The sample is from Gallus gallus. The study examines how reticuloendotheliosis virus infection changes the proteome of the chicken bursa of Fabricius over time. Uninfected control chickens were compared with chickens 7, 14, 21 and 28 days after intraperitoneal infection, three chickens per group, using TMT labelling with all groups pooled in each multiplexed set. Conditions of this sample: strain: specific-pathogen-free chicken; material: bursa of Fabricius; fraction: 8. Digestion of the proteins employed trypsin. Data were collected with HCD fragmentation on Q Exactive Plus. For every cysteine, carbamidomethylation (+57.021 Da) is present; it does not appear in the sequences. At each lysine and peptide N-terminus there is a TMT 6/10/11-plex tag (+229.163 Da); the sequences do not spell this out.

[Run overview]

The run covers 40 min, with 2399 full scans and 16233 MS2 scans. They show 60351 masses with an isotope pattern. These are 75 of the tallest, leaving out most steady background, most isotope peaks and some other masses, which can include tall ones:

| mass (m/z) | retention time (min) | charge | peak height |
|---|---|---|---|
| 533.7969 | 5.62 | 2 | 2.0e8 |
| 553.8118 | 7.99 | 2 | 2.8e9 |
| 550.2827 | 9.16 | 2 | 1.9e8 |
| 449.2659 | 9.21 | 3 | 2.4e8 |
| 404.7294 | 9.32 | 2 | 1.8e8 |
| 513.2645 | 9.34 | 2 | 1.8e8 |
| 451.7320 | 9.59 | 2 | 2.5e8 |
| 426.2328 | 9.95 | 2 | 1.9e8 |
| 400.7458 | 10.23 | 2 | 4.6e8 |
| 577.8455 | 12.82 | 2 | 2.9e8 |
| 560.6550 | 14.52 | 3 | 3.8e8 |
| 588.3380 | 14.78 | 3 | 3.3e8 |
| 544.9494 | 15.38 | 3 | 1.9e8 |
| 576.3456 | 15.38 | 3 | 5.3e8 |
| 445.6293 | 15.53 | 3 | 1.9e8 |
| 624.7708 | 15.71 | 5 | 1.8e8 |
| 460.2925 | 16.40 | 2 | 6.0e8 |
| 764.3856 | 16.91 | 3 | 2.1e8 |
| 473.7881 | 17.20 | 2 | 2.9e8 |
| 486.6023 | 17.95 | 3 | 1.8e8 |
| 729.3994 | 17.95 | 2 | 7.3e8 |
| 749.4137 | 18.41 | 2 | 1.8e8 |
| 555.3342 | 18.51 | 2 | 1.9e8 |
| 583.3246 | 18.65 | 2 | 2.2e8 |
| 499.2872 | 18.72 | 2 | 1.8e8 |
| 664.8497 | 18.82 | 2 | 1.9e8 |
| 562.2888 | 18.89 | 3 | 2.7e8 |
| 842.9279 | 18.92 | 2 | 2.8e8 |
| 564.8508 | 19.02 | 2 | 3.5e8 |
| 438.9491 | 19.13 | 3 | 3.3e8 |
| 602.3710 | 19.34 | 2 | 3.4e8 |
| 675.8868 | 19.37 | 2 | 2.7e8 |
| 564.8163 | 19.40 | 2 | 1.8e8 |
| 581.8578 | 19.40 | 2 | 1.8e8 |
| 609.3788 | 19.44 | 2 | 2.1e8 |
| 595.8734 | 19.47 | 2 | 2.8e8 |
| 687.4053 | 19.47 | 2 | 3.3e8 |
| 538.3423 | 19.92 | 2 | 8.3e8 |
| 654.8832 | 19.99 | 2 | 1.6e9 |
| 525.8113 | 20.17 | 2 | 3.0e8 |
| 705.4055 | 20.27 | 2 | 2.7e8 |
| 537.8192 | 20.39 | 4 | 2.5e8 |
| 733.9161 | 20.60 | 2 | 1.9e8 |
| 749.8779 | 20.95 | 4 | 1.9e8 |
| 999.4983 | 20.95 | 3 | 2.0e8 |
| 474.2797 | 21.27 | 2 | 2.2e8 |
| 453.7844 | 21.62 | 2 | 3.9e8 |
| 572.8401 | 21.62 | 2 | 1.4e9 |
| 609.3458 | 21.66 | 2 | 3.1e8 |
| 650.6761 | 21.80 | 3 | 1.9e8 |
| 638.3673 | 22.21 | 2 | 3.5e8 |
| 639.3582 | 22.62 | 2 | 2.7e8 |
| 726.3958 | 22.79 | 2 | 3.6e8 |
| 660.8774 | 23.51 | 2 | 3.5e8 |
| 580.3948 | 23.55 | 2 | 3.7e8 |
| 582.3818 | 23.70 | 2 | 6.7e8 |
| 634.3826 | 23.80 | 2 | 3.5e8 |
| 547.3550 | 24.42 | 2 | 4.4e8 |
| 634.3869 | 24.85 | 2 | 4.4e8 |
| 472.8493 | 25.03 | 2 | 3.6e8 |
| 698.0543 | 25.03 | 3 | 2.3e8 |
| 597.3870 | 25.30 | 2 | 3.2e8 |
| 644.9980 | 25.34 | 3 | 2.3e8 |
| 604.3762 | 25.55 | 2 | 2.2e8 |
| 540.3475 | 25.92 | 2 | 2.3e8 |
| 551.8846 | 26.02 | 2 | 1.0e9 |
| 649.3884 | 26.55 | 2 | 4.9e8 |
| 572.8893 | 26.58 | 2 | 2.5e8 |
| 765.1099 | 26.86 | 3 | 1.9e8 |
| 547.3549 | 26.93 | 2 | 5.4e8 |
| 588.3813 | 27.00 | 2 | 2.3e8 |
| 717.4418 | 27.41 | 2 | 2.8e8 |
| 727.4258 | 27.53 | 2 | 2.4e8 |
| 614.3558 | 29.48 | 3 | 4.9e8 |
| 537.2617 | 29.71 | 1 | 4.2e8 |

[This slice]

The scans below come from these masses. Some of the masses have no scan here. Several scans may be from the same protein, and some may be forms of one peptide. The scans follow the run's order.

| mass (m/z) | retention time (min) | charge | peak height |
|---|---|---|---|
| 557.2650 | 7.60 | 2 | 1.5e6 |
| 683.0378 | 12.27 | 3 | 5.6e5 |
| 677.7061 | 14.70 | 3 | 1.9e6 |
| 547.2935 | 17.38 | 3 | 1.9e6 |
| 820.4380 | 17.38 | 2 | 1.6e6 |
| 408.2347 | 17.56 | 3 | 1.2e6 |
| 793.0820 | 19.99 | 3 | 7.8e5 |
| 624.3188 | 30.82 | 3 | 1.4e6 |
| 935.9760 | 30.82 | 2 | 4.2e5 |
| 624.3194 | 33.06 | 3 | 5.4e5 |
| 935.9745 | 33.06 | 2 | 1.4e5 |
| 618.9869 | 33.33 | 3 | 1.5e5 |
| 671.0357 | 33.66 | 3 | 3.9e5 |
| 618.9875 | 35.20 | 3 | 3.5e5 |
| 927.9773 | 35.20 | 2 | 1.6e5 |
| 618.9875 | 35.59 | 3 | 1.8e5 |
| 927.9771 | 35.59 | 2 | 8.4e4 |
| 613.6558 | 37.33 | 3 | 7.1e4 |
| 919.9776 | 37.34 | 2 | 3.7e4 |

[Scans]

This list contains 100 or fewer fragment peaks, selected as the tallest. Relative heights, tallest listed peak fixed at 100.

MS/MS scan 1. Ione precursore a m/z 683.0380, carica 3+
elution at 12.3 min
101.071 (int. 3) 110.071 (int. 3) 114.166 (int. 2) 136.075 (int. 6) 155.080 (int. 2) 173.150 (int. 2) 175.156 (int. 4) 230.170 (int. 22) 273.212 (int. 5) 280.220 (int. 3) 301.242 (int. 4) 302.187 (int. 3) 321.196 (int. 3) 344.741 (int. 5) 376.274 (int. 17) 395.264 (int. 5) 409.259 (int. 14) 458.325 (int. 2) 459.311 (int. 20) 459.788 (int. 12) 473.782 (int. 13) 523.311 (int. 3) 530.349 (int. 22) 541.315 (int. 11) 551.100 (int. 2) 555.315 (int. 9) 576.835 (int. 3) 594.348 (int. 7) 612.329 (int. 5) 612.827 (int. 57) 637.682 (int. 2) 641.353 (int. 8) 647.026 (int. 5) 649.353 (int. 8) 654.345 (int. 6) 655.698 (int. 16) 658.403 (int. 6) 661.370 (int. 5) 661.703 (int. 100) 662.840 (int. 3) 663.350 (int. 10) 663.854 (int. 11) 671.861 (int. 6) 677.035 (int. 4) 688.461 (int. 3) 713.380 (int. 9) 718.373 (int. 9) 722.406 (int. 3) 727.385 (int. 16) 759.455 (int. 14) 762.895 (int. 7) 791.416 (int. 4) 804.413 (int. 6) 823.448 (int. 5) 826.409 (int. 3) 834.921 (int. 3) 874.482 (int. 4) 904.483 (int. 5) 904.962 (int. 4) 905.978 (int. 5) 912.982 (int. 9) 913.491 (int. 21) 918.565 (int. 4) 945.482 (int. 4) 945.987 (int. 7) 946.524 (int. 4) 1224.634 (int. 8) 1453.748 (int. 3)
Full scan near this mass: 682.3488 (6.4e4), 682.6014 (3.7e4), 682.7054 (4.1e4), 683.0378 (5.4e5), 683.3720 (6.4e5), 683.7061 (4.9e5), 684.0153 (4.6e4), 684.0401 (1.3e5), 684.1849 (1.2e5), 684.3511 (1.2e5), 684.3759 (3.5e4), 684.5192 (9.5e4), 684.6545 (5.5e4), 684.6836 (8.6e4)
Plausible peptides:
1) KTEEYDTQAM(ox)K (0.99)
Protein: Lipid scramblase CLPTM1L (CLPTM1L, Q5ZKJ0)
Explained peaks: y1 +K (376.274), y2 +M(ox) (523.311), y3 +A (594.348), y4 +Q (722.406), y5 +T (823.448), b2++ +KT (344.741), b3++ +E (409.259), b4++ +E (473.782), b5++ +Y (555.315), b6 +D (1224.634), b6++ (612.827), b7++ +T (663.350), b8 +Q (1453.748), b8++ (727.385), b9++ +A (762.895), y2-CH4SO (459.311), y3-CH4SO (530.349), y4-CH4SO (658.403), y5-CH4SO (759.455), y6-CH4SO (874.482), b7-H2O++ (654.345), b8-H2O++ (718.373), p-CH4SO+++ (661.703), p-H2O+++ (677.035), imm Q (101.071), imm Y (136.075), whole tag (230.170), b7++ iso1 (663.854)

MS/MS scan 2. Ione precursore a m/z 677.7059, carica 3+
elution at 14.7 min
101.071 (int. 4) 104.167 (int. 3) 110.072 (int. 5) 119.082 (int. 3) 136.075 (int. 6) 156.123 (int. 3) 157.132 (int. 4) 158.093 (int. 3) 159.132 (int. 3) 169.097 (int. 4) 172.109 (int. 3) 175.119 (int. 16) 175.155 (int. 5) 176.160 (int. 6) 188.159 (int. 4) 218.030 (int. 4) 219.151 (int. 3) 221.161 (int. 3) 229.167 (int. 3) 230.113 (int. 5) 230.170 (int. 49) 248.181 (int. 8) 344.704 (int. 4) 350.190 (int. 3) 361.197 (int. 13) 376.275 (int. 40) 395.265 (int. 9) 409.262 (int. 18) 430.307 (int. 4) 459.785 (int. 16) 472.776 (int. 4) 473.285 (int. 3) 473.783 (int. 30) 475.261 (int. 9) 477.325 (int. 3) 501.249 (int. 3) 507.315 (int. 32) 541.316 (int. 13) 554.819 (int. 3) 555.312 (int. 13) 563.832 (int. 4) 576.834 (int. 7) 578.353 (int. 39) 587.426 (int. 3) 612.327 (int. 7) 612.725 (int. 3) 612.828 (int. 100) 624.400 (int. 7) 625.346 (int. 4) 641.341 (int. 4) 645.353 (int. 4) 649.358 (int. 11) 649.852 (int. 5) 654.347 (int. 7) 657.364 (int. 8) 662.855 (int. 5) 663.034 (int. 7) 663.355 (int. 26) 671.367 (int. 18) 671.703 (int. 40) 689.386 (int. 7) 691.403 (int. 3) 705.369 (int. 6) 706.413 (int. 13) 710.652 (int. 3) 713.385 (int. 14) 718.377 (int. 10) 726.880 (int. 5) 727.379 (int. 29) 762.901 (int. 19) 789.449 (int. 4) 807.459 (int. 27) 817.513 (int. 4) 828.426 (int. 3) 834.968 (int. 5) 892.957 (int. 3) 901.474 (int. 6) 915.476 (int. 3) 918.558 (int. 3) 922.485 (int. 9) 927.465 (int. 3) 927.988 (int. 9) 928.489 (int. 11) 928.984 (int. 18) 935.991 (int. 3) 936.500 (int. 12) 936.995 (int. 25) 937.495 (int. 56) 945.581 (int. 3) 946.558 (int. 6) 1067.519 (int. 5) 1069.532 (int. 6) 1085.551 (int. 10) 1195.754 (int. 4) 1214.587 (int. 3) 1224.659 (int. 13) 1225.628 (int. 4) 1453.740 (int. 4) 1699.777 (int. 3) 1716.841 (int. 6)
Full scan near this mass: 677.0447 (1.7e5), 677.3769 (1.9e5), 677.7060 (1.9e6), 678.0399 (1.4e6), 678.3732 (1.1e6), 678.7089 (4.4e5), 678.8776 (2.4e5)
Compared with scan 1, this peptide measures about 16.00 Da lighter. Recurring here: scan 1's b5++, b6, b6++, b7++, b8, b8++, b9++ and y1. Shifted by that mass: that scan's y2 to 507.315, y3 to 578.353, y4 to 706.413, y5 to 807.459.
Plausible peptides:
1) KTEEYDTQAMK (0.99)
Protein: Lipid scramblase CLPTM1L (CLPTM1L, Q5ZKJ0)
Explained peaks: y1 +K (376.275), y2 +M (507.315), y3 +A (578.353), y4 +Q (706.413), y5 +T (807.459), y6 +D (922.485), y7 +Y (1085.551), y8 +E (1214.587), b1 +K (587.426), b3 +TE (817.513), b3++ (409.262), b4 +E (946.558), b4++ (473.783), b5++ +Y (555.312), b6 +D (1224.659), b6++ (612.828), b7++ +T (663.355), b8 +Q (1453.740), b8++ (727.379), b9++ +A (762.901), b10++ +M (828.426), y4-NH3 (689.386), y5-H2O (789.449), b7-H2O++ (654.347), b8-H2O++ (718.377), a4 (918.558), p-H2O+++ (671.703), int. TQ (230.113), imm Q (101.071), imm Y (136.075), whole tag (230.170)

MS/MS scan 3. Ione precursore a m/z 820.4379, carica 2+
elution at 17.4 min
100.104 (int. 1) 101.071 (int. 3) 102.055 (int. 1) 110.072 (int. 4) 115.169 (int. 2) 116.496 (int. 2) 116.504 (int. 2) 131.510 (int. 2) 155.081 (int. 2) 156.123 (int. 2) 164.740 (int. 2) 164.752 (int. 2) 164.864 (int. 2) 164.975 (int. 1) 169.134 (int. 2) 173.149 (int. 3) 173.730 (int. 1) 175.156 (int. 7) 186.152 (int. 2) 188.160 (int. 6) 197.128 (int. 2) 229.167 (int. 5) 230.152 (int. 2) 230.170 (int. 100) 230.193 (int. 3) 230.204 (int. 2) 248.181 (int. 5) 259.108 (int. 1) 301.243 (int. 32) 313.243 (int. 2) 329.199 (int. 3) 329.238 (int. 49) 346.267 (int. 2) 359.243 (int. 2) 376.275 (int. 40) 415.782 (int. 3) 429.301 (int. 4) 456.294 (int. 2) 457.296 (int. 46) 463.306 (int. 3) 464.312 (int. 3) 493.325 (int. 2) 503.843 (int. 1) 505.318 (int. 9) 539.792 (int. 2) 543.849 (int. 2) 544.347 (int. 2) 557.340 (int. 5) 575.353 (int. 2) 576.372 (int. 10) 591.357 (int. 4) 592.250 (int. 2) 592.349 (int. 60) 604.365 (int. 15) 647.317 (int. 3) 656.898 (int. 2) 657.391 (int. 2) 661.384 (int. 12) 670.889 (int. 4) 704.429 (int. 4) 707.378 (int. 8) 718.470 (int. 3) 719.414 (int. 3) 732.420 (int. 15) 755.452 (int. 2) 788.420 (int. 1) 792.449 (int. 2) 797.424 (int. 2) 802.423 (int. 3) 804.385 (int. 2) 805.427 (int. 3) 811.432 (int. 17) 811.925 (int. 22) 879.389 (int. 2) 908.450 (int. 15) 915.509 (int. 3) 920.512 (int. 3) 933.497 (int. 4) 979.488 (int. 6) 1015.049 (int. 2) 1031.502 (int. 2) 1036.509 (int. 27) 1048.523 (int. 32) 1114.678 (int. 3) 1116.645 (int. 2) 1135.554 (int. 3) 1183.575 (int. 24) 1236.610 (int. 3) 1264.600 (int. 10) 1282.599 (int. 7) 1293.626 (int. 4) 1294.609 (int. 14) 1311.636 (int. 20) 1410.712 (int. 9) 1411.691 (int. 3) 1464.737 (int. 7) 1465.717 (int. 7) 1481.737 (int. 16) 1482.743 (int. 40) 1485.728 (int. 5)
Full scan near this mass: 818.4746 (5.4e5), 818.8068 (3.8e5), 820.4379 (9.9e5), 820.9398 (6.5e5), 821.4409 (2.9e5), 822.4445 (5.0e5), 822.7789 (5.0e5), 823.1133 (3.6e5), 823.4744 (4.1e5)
Plausible peptides:
1) VQFGASNDSEK (0.99)
Protein: Lipid scramblase CLPTM1L (CLPTM1L, Q5ZKJ0)
Explained peaks: y1 +K (376.275), y2 +E (505.318), y3 +S (592.349), y4 +D (707.378), y6 +SN (908.450), y7 +A (979.488), y8 +G (1036.509), y9 +F (1183.575), y10 +Q (1311.636), b1 +V (329.238), b2 +Q (457.296), b3 +F (604.365), b4 +G (661.384), b5 +A (732.420), b7 +SN (933.497), b8 +D (1048.523), b9 +S (1135.554), b10 +E (1264.600), y5-NH3 (804.385), y10-H2O (1293.626), y10-NH3 (1294.609), y10-H2O++ (647.317), b6-NH3 (802.423), b8-NH3 (1031.502), a1 (301.243), a2 (429.301), a3 (576.372), a5 (704.429), a10 (1236.610), p-H2O++ (811.432), p-NH3++ (811.925), imm Q (101.071), imm E (102.055), whole tag (230.170)

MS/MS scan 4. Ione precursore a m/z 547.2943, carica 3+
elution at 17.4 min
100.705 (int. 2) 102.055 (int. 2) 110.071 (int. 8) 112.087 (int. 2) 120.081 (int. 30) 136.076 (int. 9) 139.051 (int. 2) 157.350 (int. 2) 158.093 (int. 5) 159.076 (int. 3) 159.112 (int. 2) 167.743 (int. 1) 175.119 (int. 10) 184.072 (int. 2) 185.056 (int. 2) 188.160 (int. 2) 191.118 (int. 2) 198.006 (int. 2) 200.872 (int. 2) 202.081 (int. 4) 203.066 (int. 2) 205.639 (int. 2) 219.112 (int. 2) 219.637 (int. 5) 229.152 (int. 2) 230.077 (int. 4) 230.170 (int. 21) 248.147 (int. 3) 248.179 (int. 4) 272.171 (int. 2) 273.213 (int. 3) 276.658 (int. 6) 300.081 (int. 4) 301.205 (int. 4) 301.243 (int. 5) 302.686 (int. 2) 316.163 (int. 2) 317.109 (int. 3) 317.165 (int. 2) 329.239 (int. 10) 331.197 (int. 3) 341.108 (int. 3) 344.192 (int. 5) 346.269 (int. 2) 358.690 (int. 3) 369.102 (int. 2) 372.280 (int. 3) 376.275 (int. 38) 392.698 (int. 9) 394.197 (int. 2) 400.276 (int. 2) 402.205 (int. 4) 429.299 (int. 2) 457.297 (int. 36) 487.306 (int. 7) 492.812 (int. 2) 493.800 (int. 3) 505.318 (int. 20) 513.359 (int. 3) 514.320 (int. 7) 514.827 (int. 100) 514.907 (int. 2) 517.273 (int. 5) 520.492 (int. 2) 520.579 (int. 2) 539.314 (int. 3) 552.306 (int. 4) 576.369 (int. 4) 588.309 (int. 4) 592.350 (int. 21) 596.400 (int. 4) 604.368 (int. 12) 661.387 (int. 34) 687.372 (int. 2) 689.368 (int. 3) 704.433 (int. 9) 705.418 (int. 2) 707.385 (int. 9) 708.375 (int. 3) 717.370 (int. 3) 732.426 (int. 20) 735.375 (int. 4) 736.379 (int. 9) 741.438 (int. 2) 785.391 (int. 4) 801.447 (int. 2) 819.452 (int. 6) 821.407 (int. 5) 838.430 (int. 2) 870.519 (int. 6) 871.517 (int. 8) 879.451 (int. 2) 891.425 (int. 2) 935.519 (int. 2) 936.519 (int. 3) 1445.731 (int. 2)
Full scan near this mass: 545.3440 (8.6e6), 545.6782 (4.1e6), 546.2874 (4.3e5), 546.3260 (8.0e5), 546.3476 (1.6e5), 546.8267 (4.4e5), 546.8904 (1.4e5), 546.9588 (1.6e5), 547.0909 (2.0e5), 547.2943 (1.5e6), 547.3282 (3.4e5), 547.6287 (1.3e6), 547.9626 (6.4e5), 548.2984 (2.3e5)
Same neutral mass as scan 3, at another charge and at about the same time. The peaks in common include that scan's b1, b2, b3, b4, b5, y1, y2 and y3.
Plausible peptides:
1) VQFGASNDSEK (0.99)
Protein: Lipid scramblase CLPTM1L (CLPTM1L, Q5ZKJ0)
Explained peaks: y1 +K (376.275), y2 +E (505.318), y3 +S (592.350), b1 +V (329.239), b2 +Q (457.297), b3 +F (604.368), b4 +G (661.387), b5 +A (732.426), b6 +S (819.452), y2-H2O (487.306), y4-H2O (689.368), y5-H2O++ (402.205), y6-NH3 (891.425), b6-H2O (801.447), a1 (301.243), a2 (429.299), a3 (576.369), a5 (704.433), int. AS (159.076), int. SN-H2O (184.072), int. DS-H2O (185.056), int. SN (202.081), int. DS (203.066), int. ND (230.077), int. SND (317.109), imm E (102.055), imm F (120.081), whole tag (230.170)

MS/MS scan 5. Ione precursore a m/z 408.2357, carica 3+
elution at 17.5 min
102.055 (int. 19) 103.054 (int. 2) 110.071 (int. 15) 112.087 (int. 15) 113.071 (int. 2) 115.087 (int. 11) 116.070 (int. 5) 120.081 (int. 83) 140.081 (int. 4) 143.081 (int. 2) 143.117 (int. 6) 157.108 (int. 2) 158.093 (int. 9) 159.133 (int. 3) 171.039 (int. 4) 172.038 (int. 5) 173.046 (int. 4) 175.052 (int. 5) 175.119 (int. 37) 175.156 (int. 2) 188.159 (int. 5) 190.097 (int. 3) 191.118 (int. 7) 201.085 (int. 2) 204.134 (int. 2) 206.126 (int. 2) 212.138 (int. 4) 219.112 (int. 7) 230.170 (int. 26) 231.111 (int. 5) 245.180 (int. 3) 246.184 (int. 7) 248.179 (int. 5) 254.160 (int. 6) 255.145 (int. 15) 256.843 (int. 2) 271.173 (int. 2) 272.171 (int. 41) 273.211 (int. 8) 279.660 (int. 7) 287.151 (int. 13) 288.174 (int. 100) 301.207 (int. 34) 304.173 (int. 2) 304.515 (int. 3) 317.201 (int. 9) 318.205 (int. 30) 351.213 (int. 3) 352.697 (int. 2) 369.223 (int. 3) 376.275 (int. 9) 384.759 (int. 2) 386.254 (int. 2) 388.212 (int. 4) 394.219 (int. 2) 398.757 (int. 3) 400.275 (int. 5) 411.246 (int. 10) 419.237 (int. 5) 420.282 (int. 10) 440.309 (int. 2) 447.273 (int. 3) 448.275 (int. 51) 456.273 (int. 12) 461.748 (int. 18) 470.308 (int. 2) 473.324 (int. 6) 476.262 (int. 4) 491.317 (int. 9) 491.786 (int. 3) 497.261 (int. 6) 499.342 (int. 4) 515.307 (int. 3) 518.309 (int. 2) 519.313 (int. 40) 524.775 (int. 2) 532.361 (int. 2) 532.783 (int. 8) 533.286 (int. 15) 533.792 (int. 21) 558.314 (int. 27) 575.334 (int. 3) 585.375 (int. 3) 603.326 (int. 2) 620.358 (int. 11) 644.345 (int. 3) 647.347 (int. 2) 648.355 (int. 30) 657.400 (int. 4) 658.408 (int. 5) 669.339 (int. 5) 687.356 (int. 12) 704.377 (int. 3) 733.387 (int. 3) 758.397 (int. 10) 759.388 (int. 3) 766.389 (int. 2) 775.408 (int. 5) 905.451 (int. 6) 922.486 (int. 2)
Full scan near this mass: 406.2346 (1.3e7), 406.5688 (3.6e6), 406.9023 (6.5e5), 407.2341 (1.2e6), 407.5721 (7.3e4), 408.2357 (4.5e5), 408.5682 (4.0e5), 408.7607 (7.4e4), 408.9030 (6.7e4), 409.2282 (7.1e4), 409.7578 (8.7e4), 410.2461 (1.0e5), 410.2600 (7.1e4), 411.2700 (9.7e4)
Plausible peptides:
1) AFAEFRPR (0.99)
Protein: Insulin receptor substrate 4 (IRS4, A0A8V0YL35)
Explained peaks: y1 +R (175.119), y2 +P (272.171), y4 +FR (575.334), y4++ (288.174), y5 +E (704.377), y5++ (352.697), y6++ +A (388.212), y7 +F (922.486), y7++ (461.748), b1 +A (301.207), b2 +F (448.275), b3 +A (519.313), b4 +E (648.355), b6++ +FR (476.262), y1-H2O (157.108), y1-NH3 (158.093), y2-H2O (254.160), y2-NH3 (255.145), y3-NH3 (411.246), y3-NH3++ (206.126), y4-NH3 (558.314), y4-NH3++ (279.660), y5-NH3 (687.356), y6-NH3 (758.397), a1 (273.211), a2 (420.282), a3 (491.317), a4 (620.358), int. FA-CO (191.118), int. AE (201.085), int. FA (219.112), imm E (102.055), imm R-NH3 (112.087), imm F (120.081), whole tag (230.170)

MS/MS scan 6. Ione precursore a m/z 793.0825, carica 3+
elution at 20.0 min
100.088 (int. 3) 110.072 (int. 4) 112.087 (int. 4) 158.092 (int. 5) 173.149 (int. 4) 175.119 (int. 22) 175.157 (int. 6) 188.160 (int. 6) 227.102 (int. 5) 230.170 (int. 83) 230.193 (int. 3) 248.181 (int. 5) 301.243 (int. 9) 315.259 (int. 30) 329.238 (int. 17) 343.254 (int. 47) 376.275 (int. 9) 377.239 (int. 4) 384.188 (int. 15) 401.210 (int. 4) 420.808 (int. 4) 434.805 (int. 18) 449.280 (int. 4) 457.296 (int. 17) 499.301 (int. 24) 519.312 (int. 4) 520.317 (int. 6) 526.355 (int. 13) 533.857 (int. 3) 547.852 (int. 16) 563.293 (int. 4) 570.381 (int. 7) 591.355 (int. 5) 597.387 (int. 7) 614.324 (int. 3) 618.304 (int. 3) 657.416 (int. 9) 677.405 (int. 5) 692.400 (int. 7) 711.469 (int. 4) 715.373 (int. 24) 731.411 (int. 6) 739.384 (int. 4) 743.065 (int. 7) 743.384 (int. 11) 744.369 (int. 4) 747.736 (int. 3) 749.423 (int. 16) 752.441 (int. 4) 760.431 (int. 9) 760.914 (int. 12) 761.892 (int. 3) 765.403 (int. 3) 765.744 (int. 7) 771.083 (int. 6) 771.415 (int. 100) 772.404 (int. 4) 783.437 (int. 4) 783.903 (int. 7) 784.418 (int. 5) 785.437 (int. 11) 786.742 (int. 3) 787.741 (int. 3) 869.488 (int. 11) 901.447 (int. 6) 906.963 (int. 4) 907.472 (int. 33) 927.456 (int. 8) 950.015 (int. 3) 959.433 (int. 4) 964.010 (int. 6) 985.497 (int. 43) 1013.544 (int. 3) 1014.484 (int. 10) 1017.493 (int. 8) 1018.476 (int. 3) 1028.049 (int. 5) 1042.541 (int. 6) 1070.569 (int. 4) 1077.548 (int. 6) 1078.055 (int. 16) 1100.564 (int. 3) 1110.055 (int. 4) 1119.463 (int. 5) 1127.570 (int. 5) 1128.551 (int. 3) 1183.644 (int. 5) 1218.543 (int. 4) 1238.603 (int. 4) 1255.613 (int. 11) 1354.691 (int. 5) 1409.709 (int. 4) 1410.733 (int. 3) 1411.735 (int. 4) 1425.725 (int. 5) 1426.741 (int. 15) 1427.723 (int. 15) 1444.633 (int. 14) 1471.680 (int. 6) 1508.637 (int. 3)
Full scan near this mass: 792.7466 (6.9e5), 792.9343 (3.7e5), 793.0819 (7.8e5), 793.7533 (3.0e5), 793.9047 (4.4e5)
Plausible peptides:
1) LPAKPEVCTDEDIQM(ox)R picked at isotope +1 (0.99)
Protein: Trifunctional enzyme subunit alpha, mitochondrial (HADHA, A0A8V0YB61)
Explained peaks: y1 +R (175.119), y4 +IQM(ox) (563.293), y12 (1508.637), y15++ +PAK (1017.493), b1 +L (343.254), b4++ +PAK (434.805), b6++ +PE (547.852), b7++ +V (597.387), b8++ +C (677.405), b10++ +TD (785.437), b12++ +ED (907.472), b13++ +I (964.010), b14++ +Q (1028.049), y1-NH3 (158.092), y4-CH4SO (499.301), y5-CH4SO (614.324), y10-CH4SO (1218.543), y12-CH4SO (1444.633), y15-CH4SO++ (985.497), a1 (315.259), p-CH4SO+++ (771.415), p-H2O+++ (786.742), int. PAK (526.355), imm R-NH3 (112.087), whole tag (230.170)

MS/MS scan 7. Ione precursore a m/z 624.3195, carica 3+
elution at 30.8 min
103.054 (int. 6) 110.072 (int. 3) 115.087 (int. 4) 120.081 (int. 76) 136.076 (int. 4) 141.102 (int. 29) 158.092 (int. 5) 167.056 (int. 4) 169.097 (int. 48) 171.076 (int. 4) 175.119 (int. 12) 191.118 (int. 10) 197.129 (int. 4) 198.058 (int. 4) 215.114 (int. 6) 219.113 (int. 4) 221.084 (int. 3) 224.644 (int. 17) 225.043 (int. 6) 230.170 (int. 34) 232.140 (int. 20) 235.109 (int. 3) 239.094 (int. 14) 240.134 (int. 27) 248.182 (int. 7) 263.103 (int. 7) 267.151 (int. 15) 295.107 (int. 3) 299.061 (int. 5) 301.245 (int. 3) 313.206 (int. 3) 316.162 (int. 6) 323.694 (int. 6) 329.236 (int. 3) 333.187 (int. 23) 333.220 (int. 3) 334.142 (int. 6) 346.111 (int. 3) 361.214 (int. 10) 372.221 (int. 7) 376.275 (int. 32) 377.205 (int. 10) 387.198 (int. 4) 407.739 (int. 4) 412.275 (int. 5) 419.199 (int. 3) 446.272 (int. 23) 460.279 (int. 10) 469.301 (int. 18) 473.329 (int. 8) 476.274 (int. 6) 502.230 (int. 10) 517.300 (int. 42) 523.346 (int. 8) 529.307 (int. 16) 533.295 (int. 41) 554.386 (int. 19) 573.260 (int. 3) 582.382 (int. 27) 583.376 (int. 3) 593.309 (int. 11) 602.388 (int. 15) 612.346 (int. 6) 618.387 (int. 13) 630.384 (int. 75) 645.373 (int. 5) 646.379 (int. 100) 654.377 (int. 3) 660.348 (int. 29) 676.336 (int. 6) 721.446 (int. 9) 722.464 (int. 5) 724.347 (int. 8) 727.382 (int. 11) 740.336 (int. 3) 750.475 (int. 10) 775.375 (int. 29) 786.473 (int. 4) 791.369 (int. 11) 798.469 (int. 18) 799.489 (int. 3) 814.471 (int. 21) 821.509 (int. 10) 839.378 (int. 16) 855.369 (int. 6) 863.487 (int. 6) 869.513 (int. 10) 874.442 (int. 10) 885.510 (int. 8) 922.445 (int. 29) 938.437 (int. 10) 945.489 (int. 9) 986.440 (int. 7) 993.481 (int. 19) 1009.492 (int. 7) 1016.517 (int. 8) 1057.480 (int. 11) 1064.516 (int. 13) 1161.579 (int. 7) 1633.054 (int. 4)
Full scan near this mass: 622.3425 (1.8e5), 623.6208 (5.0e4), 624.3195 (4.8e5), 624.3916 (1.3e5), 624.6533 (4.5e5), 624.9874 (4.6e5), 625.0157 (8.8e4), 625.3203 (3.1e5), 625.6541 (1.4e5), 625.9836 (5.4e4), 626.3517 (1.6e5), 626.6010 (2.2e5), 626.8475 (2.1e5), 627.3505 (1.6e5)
Plausible peptides:
1) M(ox)VGLPAAFDMM(ox)LTGR (0.95)
Protein: Trifunctional enzyme subunit alpha, mitochondrial (HADHA, A0A8V0YB61)
Explained peaks: y1 +R (175.119), y2 +G (232.140), y3 +T (333.187), y4 +L (446.272), y5 +M(ox) (593.309), y6 +M (724.347), y7 +D (839.378), y8 +F (986.440), y9 +A (1057.480), b1 +M(ox) (377.205), b2 +V (476.274), b3 +G (533.295), b4 +L (646.379), b6 +PA (814.471), b7 +A (885.510), y1-NH3 (158.092), y2-NH3 (215.114), y3-NH3 (316.162), y5-CH4SO (529.307), y6-CH4SO (660.348), y7-CH4SO (775.375), y8-CH4SO (922.445), y9-CH4SO (993.481), y10-CH4SO (1064.516), y11-CH4SO (1161.579), b2-CH4SO (412.275), b3-CH4SO (469.301), b4-CH4SO (582.382), b6-CH4SO (750.475), b7-CH4SO (821.509), a4 (618.387), a6 (786.473), int. PAA (240.134), int. AFD (334.142), int. M(ox)LTG (419.199), int. PAAFD (502.230), imm F (120.081), whole tag (230.170)

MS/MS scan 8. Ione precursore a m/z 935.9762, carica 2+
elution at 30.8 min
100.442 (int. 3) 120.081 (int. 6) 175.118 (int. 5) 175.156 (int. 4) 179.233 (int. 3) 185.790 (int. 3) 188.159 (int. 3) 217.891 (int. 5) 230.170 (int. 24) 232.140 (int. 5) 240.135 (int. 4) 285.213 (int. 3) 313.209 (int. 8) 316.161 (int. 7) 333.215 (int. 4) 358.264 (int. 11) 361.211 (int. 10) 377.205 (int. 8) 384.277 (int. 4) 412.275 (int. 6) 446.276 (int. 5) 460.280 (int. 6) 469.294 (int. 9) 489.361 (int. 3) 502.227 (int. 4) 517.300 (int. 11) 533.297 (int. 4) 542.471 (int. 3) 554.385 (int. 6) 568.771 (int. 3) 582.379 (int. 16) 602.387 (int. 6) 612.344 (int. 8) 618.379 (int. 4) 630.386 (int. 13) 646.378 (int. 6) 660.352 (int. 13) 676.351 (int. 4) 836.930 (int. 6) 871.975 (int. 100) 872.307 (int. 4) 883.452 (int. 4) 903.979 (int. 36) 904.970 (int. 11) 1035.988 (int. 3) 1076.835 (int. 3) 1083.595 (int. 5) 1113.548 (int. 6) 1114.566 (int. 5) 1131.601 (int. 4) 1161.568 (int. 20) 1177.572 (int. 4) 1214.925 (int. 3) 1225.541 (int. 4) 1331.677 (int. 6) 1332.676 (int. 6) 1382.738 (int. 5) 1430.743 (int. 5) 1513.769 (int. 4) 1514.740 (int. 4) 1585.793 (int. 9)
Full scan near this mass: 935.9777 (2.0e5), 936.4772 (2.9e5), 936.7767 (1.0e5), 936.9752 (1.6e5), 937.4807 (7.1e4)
Same neutral mass as scan 7, in a different charge state and at about the same time. A modification may sit on another residue here, which would move the fragments between the two sites. Recurring here: that scan's y1, y2 and y4.
Plausible peptides:
1) MVGLPAAFDM(ox)M(ox)LTGR (0.99)
Protein: Trifunctional enzyme subunit alpha, mitochondrial (HADHA, A0A8V0YB61)
Explained peaks: y1 +R (175.118), y2 +G (232.140), y4 +LT (446.276), b1 +M (361.211), b2 +V (460.280), b3 +G (517.300), b4 +L (630.386), b9 (1131.601), y3-NH3 (316.161), y11-CH4SO (1177.572), a1 (333.215), a4 (602.387), p-CH4SO++ (903.979), imm F (120.081), whole tag (230.170)

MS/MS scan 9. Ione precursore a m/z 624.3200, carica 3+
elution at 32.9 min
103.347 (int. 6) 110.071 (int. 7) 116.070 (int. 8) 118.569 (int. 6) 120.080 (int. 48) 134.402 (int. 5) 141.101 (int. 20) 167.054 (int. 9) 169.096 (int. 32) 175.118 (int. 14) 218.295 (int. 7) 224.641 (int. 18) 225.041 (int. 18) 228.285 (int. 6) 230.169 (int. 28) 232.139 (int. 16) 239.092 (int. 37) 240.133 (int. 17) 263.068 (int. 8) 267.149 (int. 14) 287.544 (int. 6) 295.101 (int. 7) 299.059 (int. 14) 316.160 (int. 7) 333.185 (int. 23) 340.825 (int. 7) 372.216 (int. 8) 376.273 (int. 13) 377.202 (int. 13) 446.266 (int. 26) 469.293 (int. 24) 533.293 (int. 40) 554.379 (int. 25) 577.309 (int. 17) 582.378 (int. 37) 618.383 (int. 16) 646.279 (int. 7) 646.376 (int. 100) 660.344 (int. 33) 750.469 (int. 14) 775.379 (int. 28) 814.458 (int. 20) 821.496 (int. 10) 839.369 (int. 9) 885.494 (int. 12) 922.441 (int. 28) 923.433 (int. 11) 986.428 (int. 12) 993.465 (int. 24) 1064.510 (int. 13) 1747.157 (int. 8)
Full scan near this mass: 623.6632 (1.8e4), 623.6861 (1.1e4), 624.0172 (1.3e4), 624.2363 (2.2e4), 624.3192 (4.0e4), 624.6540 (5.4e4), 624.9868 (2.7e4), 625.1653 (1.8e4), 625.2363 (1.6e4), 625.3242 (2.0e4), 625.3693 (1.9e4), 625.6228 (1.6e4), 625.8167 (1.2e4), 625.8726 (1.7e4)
The same neutral mass as scan 8, at another charge, but 2 min later. A modification may sit on another residue here, which would move the fragments between the two sites. Recurring here: that scan's y1, y2 and y4.
Plausible peptides:
1) M(ox)VGLPAAFDM(ox)MLTGR (0.95)
Protein: Trifunctional enzyme subunit alpha, mitochondrial (HADHA, A0A8V0YB61)
Explained peaks: y1 +R (175.118), y2 +G (232.139), y3 +T (333.185), y4 +L (446.266), y5 +M (577.309), y7 +DM(ox) (839.369), y8 +F (986.428), b1 +M(ox) (377.202), b3 +VG (533.293), b4 +L (646.376), b6 +PA (814.458), b7 +A (885.494), y3-NH3 (316.160), y6-CH4SO (660.344), y8-CH4SO (922.441), y10-CH4SO (1064.510), b3-CH4SO (469.293), b4-CH4SO (582.378), b6-CH4SO (750.469), a4 (618.383), int. PAA (240.133), imm F (120.080), whole tag (230.169)

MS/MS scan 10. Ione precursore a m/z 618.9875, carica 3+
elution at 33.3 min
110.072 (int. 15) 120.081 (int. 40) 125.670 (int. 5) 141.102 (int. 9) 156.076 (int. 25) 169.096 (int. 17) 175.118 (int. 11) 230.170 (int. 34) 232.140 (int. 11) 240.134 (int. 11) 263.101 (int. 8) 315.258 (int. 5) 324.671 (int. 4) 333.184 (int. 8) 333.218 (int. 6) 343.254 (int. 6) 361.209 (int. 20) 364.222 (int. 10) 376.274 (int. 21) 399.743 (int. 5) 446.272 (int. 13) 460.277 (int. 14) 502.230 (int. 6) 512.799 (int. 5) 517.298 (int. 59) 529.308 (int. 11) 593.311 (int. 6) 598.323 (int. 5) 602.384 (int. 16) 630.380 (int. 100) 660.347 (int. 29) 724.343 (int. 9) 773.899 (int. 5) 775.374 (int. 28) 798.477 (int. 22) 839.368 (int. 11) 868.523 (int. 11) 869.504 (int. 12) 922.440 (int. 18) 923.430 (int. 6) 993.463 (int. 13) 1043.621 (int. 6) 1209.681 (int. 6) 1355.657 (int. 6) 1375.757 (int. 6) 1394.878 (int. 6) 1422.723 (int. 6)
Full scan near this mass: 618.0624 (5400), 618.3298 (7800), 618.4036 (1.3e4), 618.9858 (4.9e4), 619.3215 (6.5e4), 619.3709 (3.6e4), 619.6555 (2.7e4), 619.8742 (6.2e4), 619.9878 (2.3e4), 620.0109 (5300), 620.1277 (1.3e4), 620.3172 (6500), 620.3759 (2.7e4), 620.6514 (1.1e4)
Against scan 7, this peptide measures about 16.00 Da lighter. Recurring here: scan 7's y1, y2, y3, y4, y5, y6 and y7. Moved by the same mass: that scan's b1 to 361.209, b2 to 460.277, b3 to 517.298, b4 to 630.380, b6 to 798.477.
Plausible peptides:
1) MVGLPAAFDMM(ox)LTGR (0.80)
2) MVGLPAAFDM(ox)MLTGR (0.15)
Same sequence; the site is what is uncertain.
Protein: Trifunctional enzyme subunit alpha, mitochondrial (HADHA, A0A8V0YB61)
Explained peaks (first sequence): y1 +R (175.118), y2 +G (232.140), y3 +T (333.184), y4 +L (446.272), y5 +M(ox) (593.311), y6 +M (724.343), y7 +D (839.368), b1 +M (361.209), b2 +V (460.277), b3 +G (517.298), b4 +L (630.380), b6 +PA (798.477), b7 +A (869.504), y5-CH4SO (529.308), y6-CH4SO (660.347), y7-CH4SO (775.374), y8-CH4SO (922.440), a1 (333.218), a4 (602.384), int. PA-CO (141.102), int. PA (169.096), int. PAA (240.134), int. FD (263.101), int. PAAFD (502.230), imm F (120.081), whole tag (230.170)

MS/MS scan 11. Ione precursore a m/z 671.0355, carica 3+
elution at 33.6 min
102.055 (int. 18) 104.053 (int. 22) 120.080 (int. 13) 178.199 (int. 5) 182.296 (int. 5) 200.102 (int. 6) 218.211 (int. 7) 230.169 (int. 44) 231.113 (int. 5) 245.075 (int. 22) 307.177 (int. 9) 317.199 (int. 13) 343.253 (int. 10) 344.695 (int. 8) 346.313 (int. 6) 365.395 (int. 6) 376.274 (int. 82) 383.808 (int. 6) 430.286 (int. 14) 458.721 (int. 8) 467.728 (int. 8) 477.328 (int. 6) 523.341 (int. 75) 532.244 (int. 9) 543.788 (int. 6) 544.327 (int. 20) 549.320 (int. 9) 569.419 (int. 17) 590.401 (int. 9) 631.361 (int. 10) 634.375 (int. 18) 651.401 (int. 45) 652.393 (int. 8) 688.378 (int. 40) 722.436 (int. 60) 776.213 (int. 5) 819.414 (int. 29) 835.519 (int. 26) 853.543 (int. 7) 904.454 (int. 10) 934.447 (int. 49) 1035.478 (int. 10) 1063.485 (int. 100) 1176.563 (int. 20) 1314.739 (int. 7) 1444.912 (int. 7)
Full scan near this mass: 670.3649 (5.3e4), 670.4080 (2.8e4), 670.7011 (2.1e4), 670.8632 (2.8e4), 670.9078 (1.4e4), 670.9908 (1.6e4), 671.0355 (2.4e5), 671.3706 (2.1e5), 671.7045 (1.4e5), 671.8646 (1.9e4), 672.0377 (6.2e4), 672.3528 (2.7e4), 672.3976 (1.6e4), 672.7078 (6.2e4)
Plausible peptides:
1) SLNSGMDEILAQFK (0.99)
Protein: Trifunctional enzyme subunit alpha, mitochondrial (HADHA, A0A8V0YB61)
Explained peaks: y1 +K (376.274), y2 +F (523.341), y3 +Q (651.401), y4 +A (722.436), y5 +L (835.519), b1 +S (317.199), b2 +L (430.286), b3 +N (544.327), b4 +S (631.361), b5 +G (688.378), b6 +M (819.414), b7 +D (934.447), b8 +E (1063.485), b9 +I (1176.563), y3-NH3 (634.375), int. AQ (200.102), int. DE (245.075), imm E (102.055), imm M (104.053), imm F (120.080), whole tag (230.169)

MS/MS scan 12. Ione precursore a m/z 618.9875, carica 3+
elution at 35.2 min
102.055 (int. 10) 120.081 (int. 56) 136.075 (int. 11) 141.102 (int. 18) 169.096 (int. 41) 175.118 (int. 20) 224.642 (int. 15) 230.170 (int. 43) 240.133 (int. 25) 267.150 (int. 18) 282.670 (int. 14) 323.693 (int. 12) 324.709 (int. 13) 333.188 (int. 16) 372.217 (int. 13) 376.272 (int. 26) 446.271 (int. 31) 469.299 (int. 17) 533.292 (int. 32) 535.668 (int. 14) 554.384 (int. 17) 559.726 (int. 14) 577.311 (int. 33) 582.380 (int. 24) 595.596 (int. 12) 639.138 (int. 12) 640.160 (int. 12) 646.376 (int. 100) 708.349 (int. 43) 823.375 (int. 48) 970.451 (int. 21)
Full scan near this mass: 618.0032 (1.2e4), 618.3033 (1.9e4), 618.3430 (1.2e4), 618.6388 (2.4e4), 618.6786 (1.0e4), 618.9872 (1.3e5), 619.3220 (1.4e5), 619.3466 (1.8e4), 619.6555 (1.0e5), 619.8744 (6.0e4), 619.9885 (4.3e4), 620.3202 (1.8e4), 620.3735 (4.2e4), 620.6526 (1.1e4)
Compared with scan 7, this peptide measures about 16.00 Da lighter. Recurring here: scan 7's b3, b4, y1, y3 and y4. Shifted by that mass: scan 7's y5 to 577.311, y6 to 708.349, y7 to 823.375, y8 to 970.451.
Plausible peptides:
1) M(ox)VGLPAAFDMMLTGR (0.99)
Protein: Trifunctional enzyme subunit alpha, mitochondrial (HADHA, A0A8V0YB61)
Explained peaks: y1 +R (175.118), y3 +TG (333.188), y4 +L (446.271), y5 +M (577.311), y6 +M (708.349), y7 +D (823.375), y8 +F (970.451), b3 +M(ox)VG (533.292), b4 +L (646.376), b3-CH4SO (469.299), b4-CH4SO (582.380), int. PA-CO (141.102), int. PA (169.096), int. PAA (240.133), imm F (120.081), whole tag (230.170)

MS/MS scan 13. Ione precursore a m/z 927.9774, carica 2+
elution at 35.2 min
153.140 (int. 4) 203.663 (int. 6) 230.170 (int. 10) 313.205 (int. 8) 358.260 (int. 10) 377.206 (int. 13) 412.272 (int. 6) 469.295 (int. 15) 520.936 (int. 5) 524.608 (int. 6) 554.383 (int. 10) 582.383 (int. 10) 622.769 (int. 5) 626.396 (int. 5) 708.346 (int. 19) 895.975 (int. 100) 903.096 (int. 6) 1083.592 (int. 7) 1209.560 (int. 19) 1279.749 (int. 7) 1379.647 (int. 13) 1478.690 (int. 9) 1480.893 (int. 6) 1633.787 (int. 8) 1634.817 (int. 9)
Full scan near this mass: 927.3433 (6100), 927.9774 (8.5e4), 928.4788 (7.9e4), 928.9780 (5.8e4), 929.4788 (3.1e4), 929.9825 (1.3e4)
Plausible peptides:
1) M(ox)VGLPAAFDMMLTGR (0.60)
Protein: Trifunctional enzyme subunit alpha, mitochondrial (HADHA, A0A8V0YB61), if the peptide is right
Explained peaks: y6 (708.346), y11 (1209.560), b1 +M(ox) (377.206), b2-CH4SO (412.272), b3-CH4SO (469.295), b4-CH4SO (582.383), p-CH4SO++ (895.975), whole tag (230.170)

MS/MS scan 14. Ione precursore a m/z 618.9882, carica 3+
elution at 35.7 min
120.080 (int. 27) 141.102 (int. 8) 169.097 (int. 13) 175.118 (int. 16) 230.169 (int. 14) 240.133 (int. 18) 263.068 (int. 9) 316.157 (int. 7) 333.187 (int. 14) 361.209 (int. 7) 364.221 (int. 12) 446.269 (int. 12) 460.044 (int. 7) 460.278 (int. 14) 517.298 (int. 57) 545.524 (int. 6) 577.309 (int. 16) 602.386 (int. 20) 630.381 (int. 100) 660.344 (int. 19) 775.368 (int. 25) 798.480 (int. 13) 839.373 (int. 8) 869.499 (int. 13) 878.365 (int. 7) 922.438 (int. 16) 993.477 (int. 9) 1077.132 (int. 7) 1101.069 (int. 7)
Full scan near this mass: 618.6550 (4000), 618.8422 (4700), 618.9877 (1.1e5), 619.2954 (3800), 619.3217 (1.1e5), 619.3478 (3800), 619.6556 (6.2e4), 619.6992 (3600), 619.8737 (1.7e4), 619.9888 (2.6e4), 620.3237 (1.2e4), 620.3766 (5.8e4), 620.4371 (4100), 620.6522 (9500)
Same precursor as scan 12. A modification may sit on another residue here, which would move the fragments between the two sites. The peaks in common include scan 12's y1, y3, y4 and y5.
Plausible peptides:
1) MVGLPAAFDM(ox)MLTGR (0.95)
2) MVGLPAAFDMM(ox)LTGR (0.05)
Same sequence; the site is what is uncertain.
Protein: Trifunctional enzyme subunit alpha, mitochondrial (HADHA, A0A8V0YB61)
Explained peaks (first sequence): y1 +R (175.118), y3 +TG (333.187), y4 +L (446.269), y5 +M (577.309), y7 +DM(ox) (839.373), b1 +M (361.209), b2 +V (460.278), b3 +G (517.298), b4 +L (630.381), b7 +PAA (869.499), y3-NH3 (316.157), y6-CH4SO (660.344), y7-CH4SO (775.368), y8-CH4SO (922.438), y9-CH4SO (993.477), a4 (602.386), int. PA-CO (141.102), int. PA (169.097), int. PAA (240.133), int. DM(ox) (263.068), imm F (120.080), whole tag (230.169)

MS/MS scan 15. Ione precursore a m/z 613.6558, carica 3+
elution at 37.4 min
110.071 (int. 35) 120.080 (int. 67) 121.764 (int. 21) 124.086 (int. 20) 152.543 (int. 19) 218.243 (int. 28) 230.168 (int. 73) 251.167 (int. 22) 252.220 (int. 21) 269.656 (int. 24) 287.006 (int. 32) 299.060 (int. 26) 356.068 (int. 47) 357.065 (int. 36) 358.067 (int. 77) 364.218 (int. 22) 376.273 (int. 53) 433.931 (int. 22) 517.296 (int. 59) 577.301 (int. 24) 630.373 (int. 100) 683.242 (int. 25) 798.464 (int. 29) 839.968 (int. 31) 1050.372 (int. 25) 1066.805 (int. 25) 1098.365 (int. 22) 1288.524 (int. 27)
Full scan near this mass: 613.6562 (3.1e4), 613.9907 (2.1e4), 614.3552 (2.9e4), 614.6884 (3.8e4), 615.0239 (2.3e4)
Against scan 12, this peptide measures about 16.00 Da lighter. The peaks in common include that scan's y5. Shifted by that mass: scan 12's b3 to 517.296, b4 to 630.373.
Plausible peptides:
1) MVGLPAAFDMMLTGR (0.90)
Protein: Trifunctional enzyme subunit alpha, mitochondrial (HADHA, A0A8V0YB61)
Explained peaks: y5 (577.301), b3 +MVG (517.296), b4 +L (630.373), b6 +PA (798.464), imm F (120.080), whole tag (230.168)

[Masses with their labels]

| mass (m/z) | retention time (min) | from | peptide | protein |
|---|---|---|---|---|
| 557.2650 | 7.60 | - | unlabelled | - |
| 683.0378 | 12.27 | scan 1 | KTEEYDTQAM(ox)K | CLPTM1L |
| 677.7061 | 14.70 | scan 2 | KTEEYDTQAMK | CLPTM1L |
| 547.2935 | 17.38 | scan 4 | VQFGASNDSEK | CLPTM1L |
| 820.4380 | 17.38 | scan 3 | VQFGASNDSEK | CLPTM1L |
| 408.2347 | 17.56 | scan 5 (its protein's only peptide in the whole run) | AFAEFRPR | IRS4 (rests on one peptide) |
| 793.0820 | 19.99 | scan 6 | LPAKPEVCTDEDIQM(ox)R picked at isotope +1 | HADHA |
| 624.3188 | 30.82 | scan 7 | M(ox)VGLPAAFDMM(ox)LTGR | HADHA |
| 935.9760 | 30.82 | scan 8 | MVGLPAAFDM(ox)M(ox)LTGR | HADHA |
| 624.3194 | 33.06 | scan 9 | M(ox)VGLPAAFDM(ox)MLTGR | HADHA |
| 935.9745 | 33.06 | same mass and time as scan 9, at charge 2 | M(ox)VGLPAAFDM(ox)MLTGR | HADHA |
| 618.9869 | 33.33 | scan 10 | MVGLPAAFDMM(ox)LTGR (site uncertain) | HADHA |
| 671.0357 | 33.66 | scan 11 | SLNSGMDEILAQFK | HADHA |
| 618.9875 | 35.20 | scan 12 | M(ox)VGLPAAFDMMLTGR | HADHA |
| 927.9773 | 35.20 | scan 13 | M(ox)VGLPAAFDMMLTGR (uncertain) | HADHA, if the peptide is right |
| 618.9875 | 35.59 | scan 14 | MVGLPAAFDM(ox)MLTGR (site uncertain) | HADHA |
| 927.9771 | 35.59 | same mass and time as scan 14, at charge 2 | MVGLPAAFDM(ox)MLTGR (site uncertain) | HADHA |
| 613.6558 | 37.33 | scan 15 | MVGLPAAFDMMLTGR | HADHA |
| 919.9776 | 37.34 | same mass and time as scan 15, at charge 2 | MVGLPAAFDMMLTGR | HADHA |

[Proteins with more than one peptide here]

- Scans 1, 2, 3 and 4: 2 peptides of Lipid scramblase CLPTM1L (CLPTM1L, Q5ZKJ0). These scans cover residues 381-402 of its 536 residues.
- Scans 6, 7, 8, 9, 10, 11, 12, 14 and 15: 3 peptides of Trifunctional enzyme subunit alpha, mitochondrial (HADHA, A0A8V0YB61). These scans cover residues 224-238 and 680-709 of its 796 residues. Scan 13 may belong here too.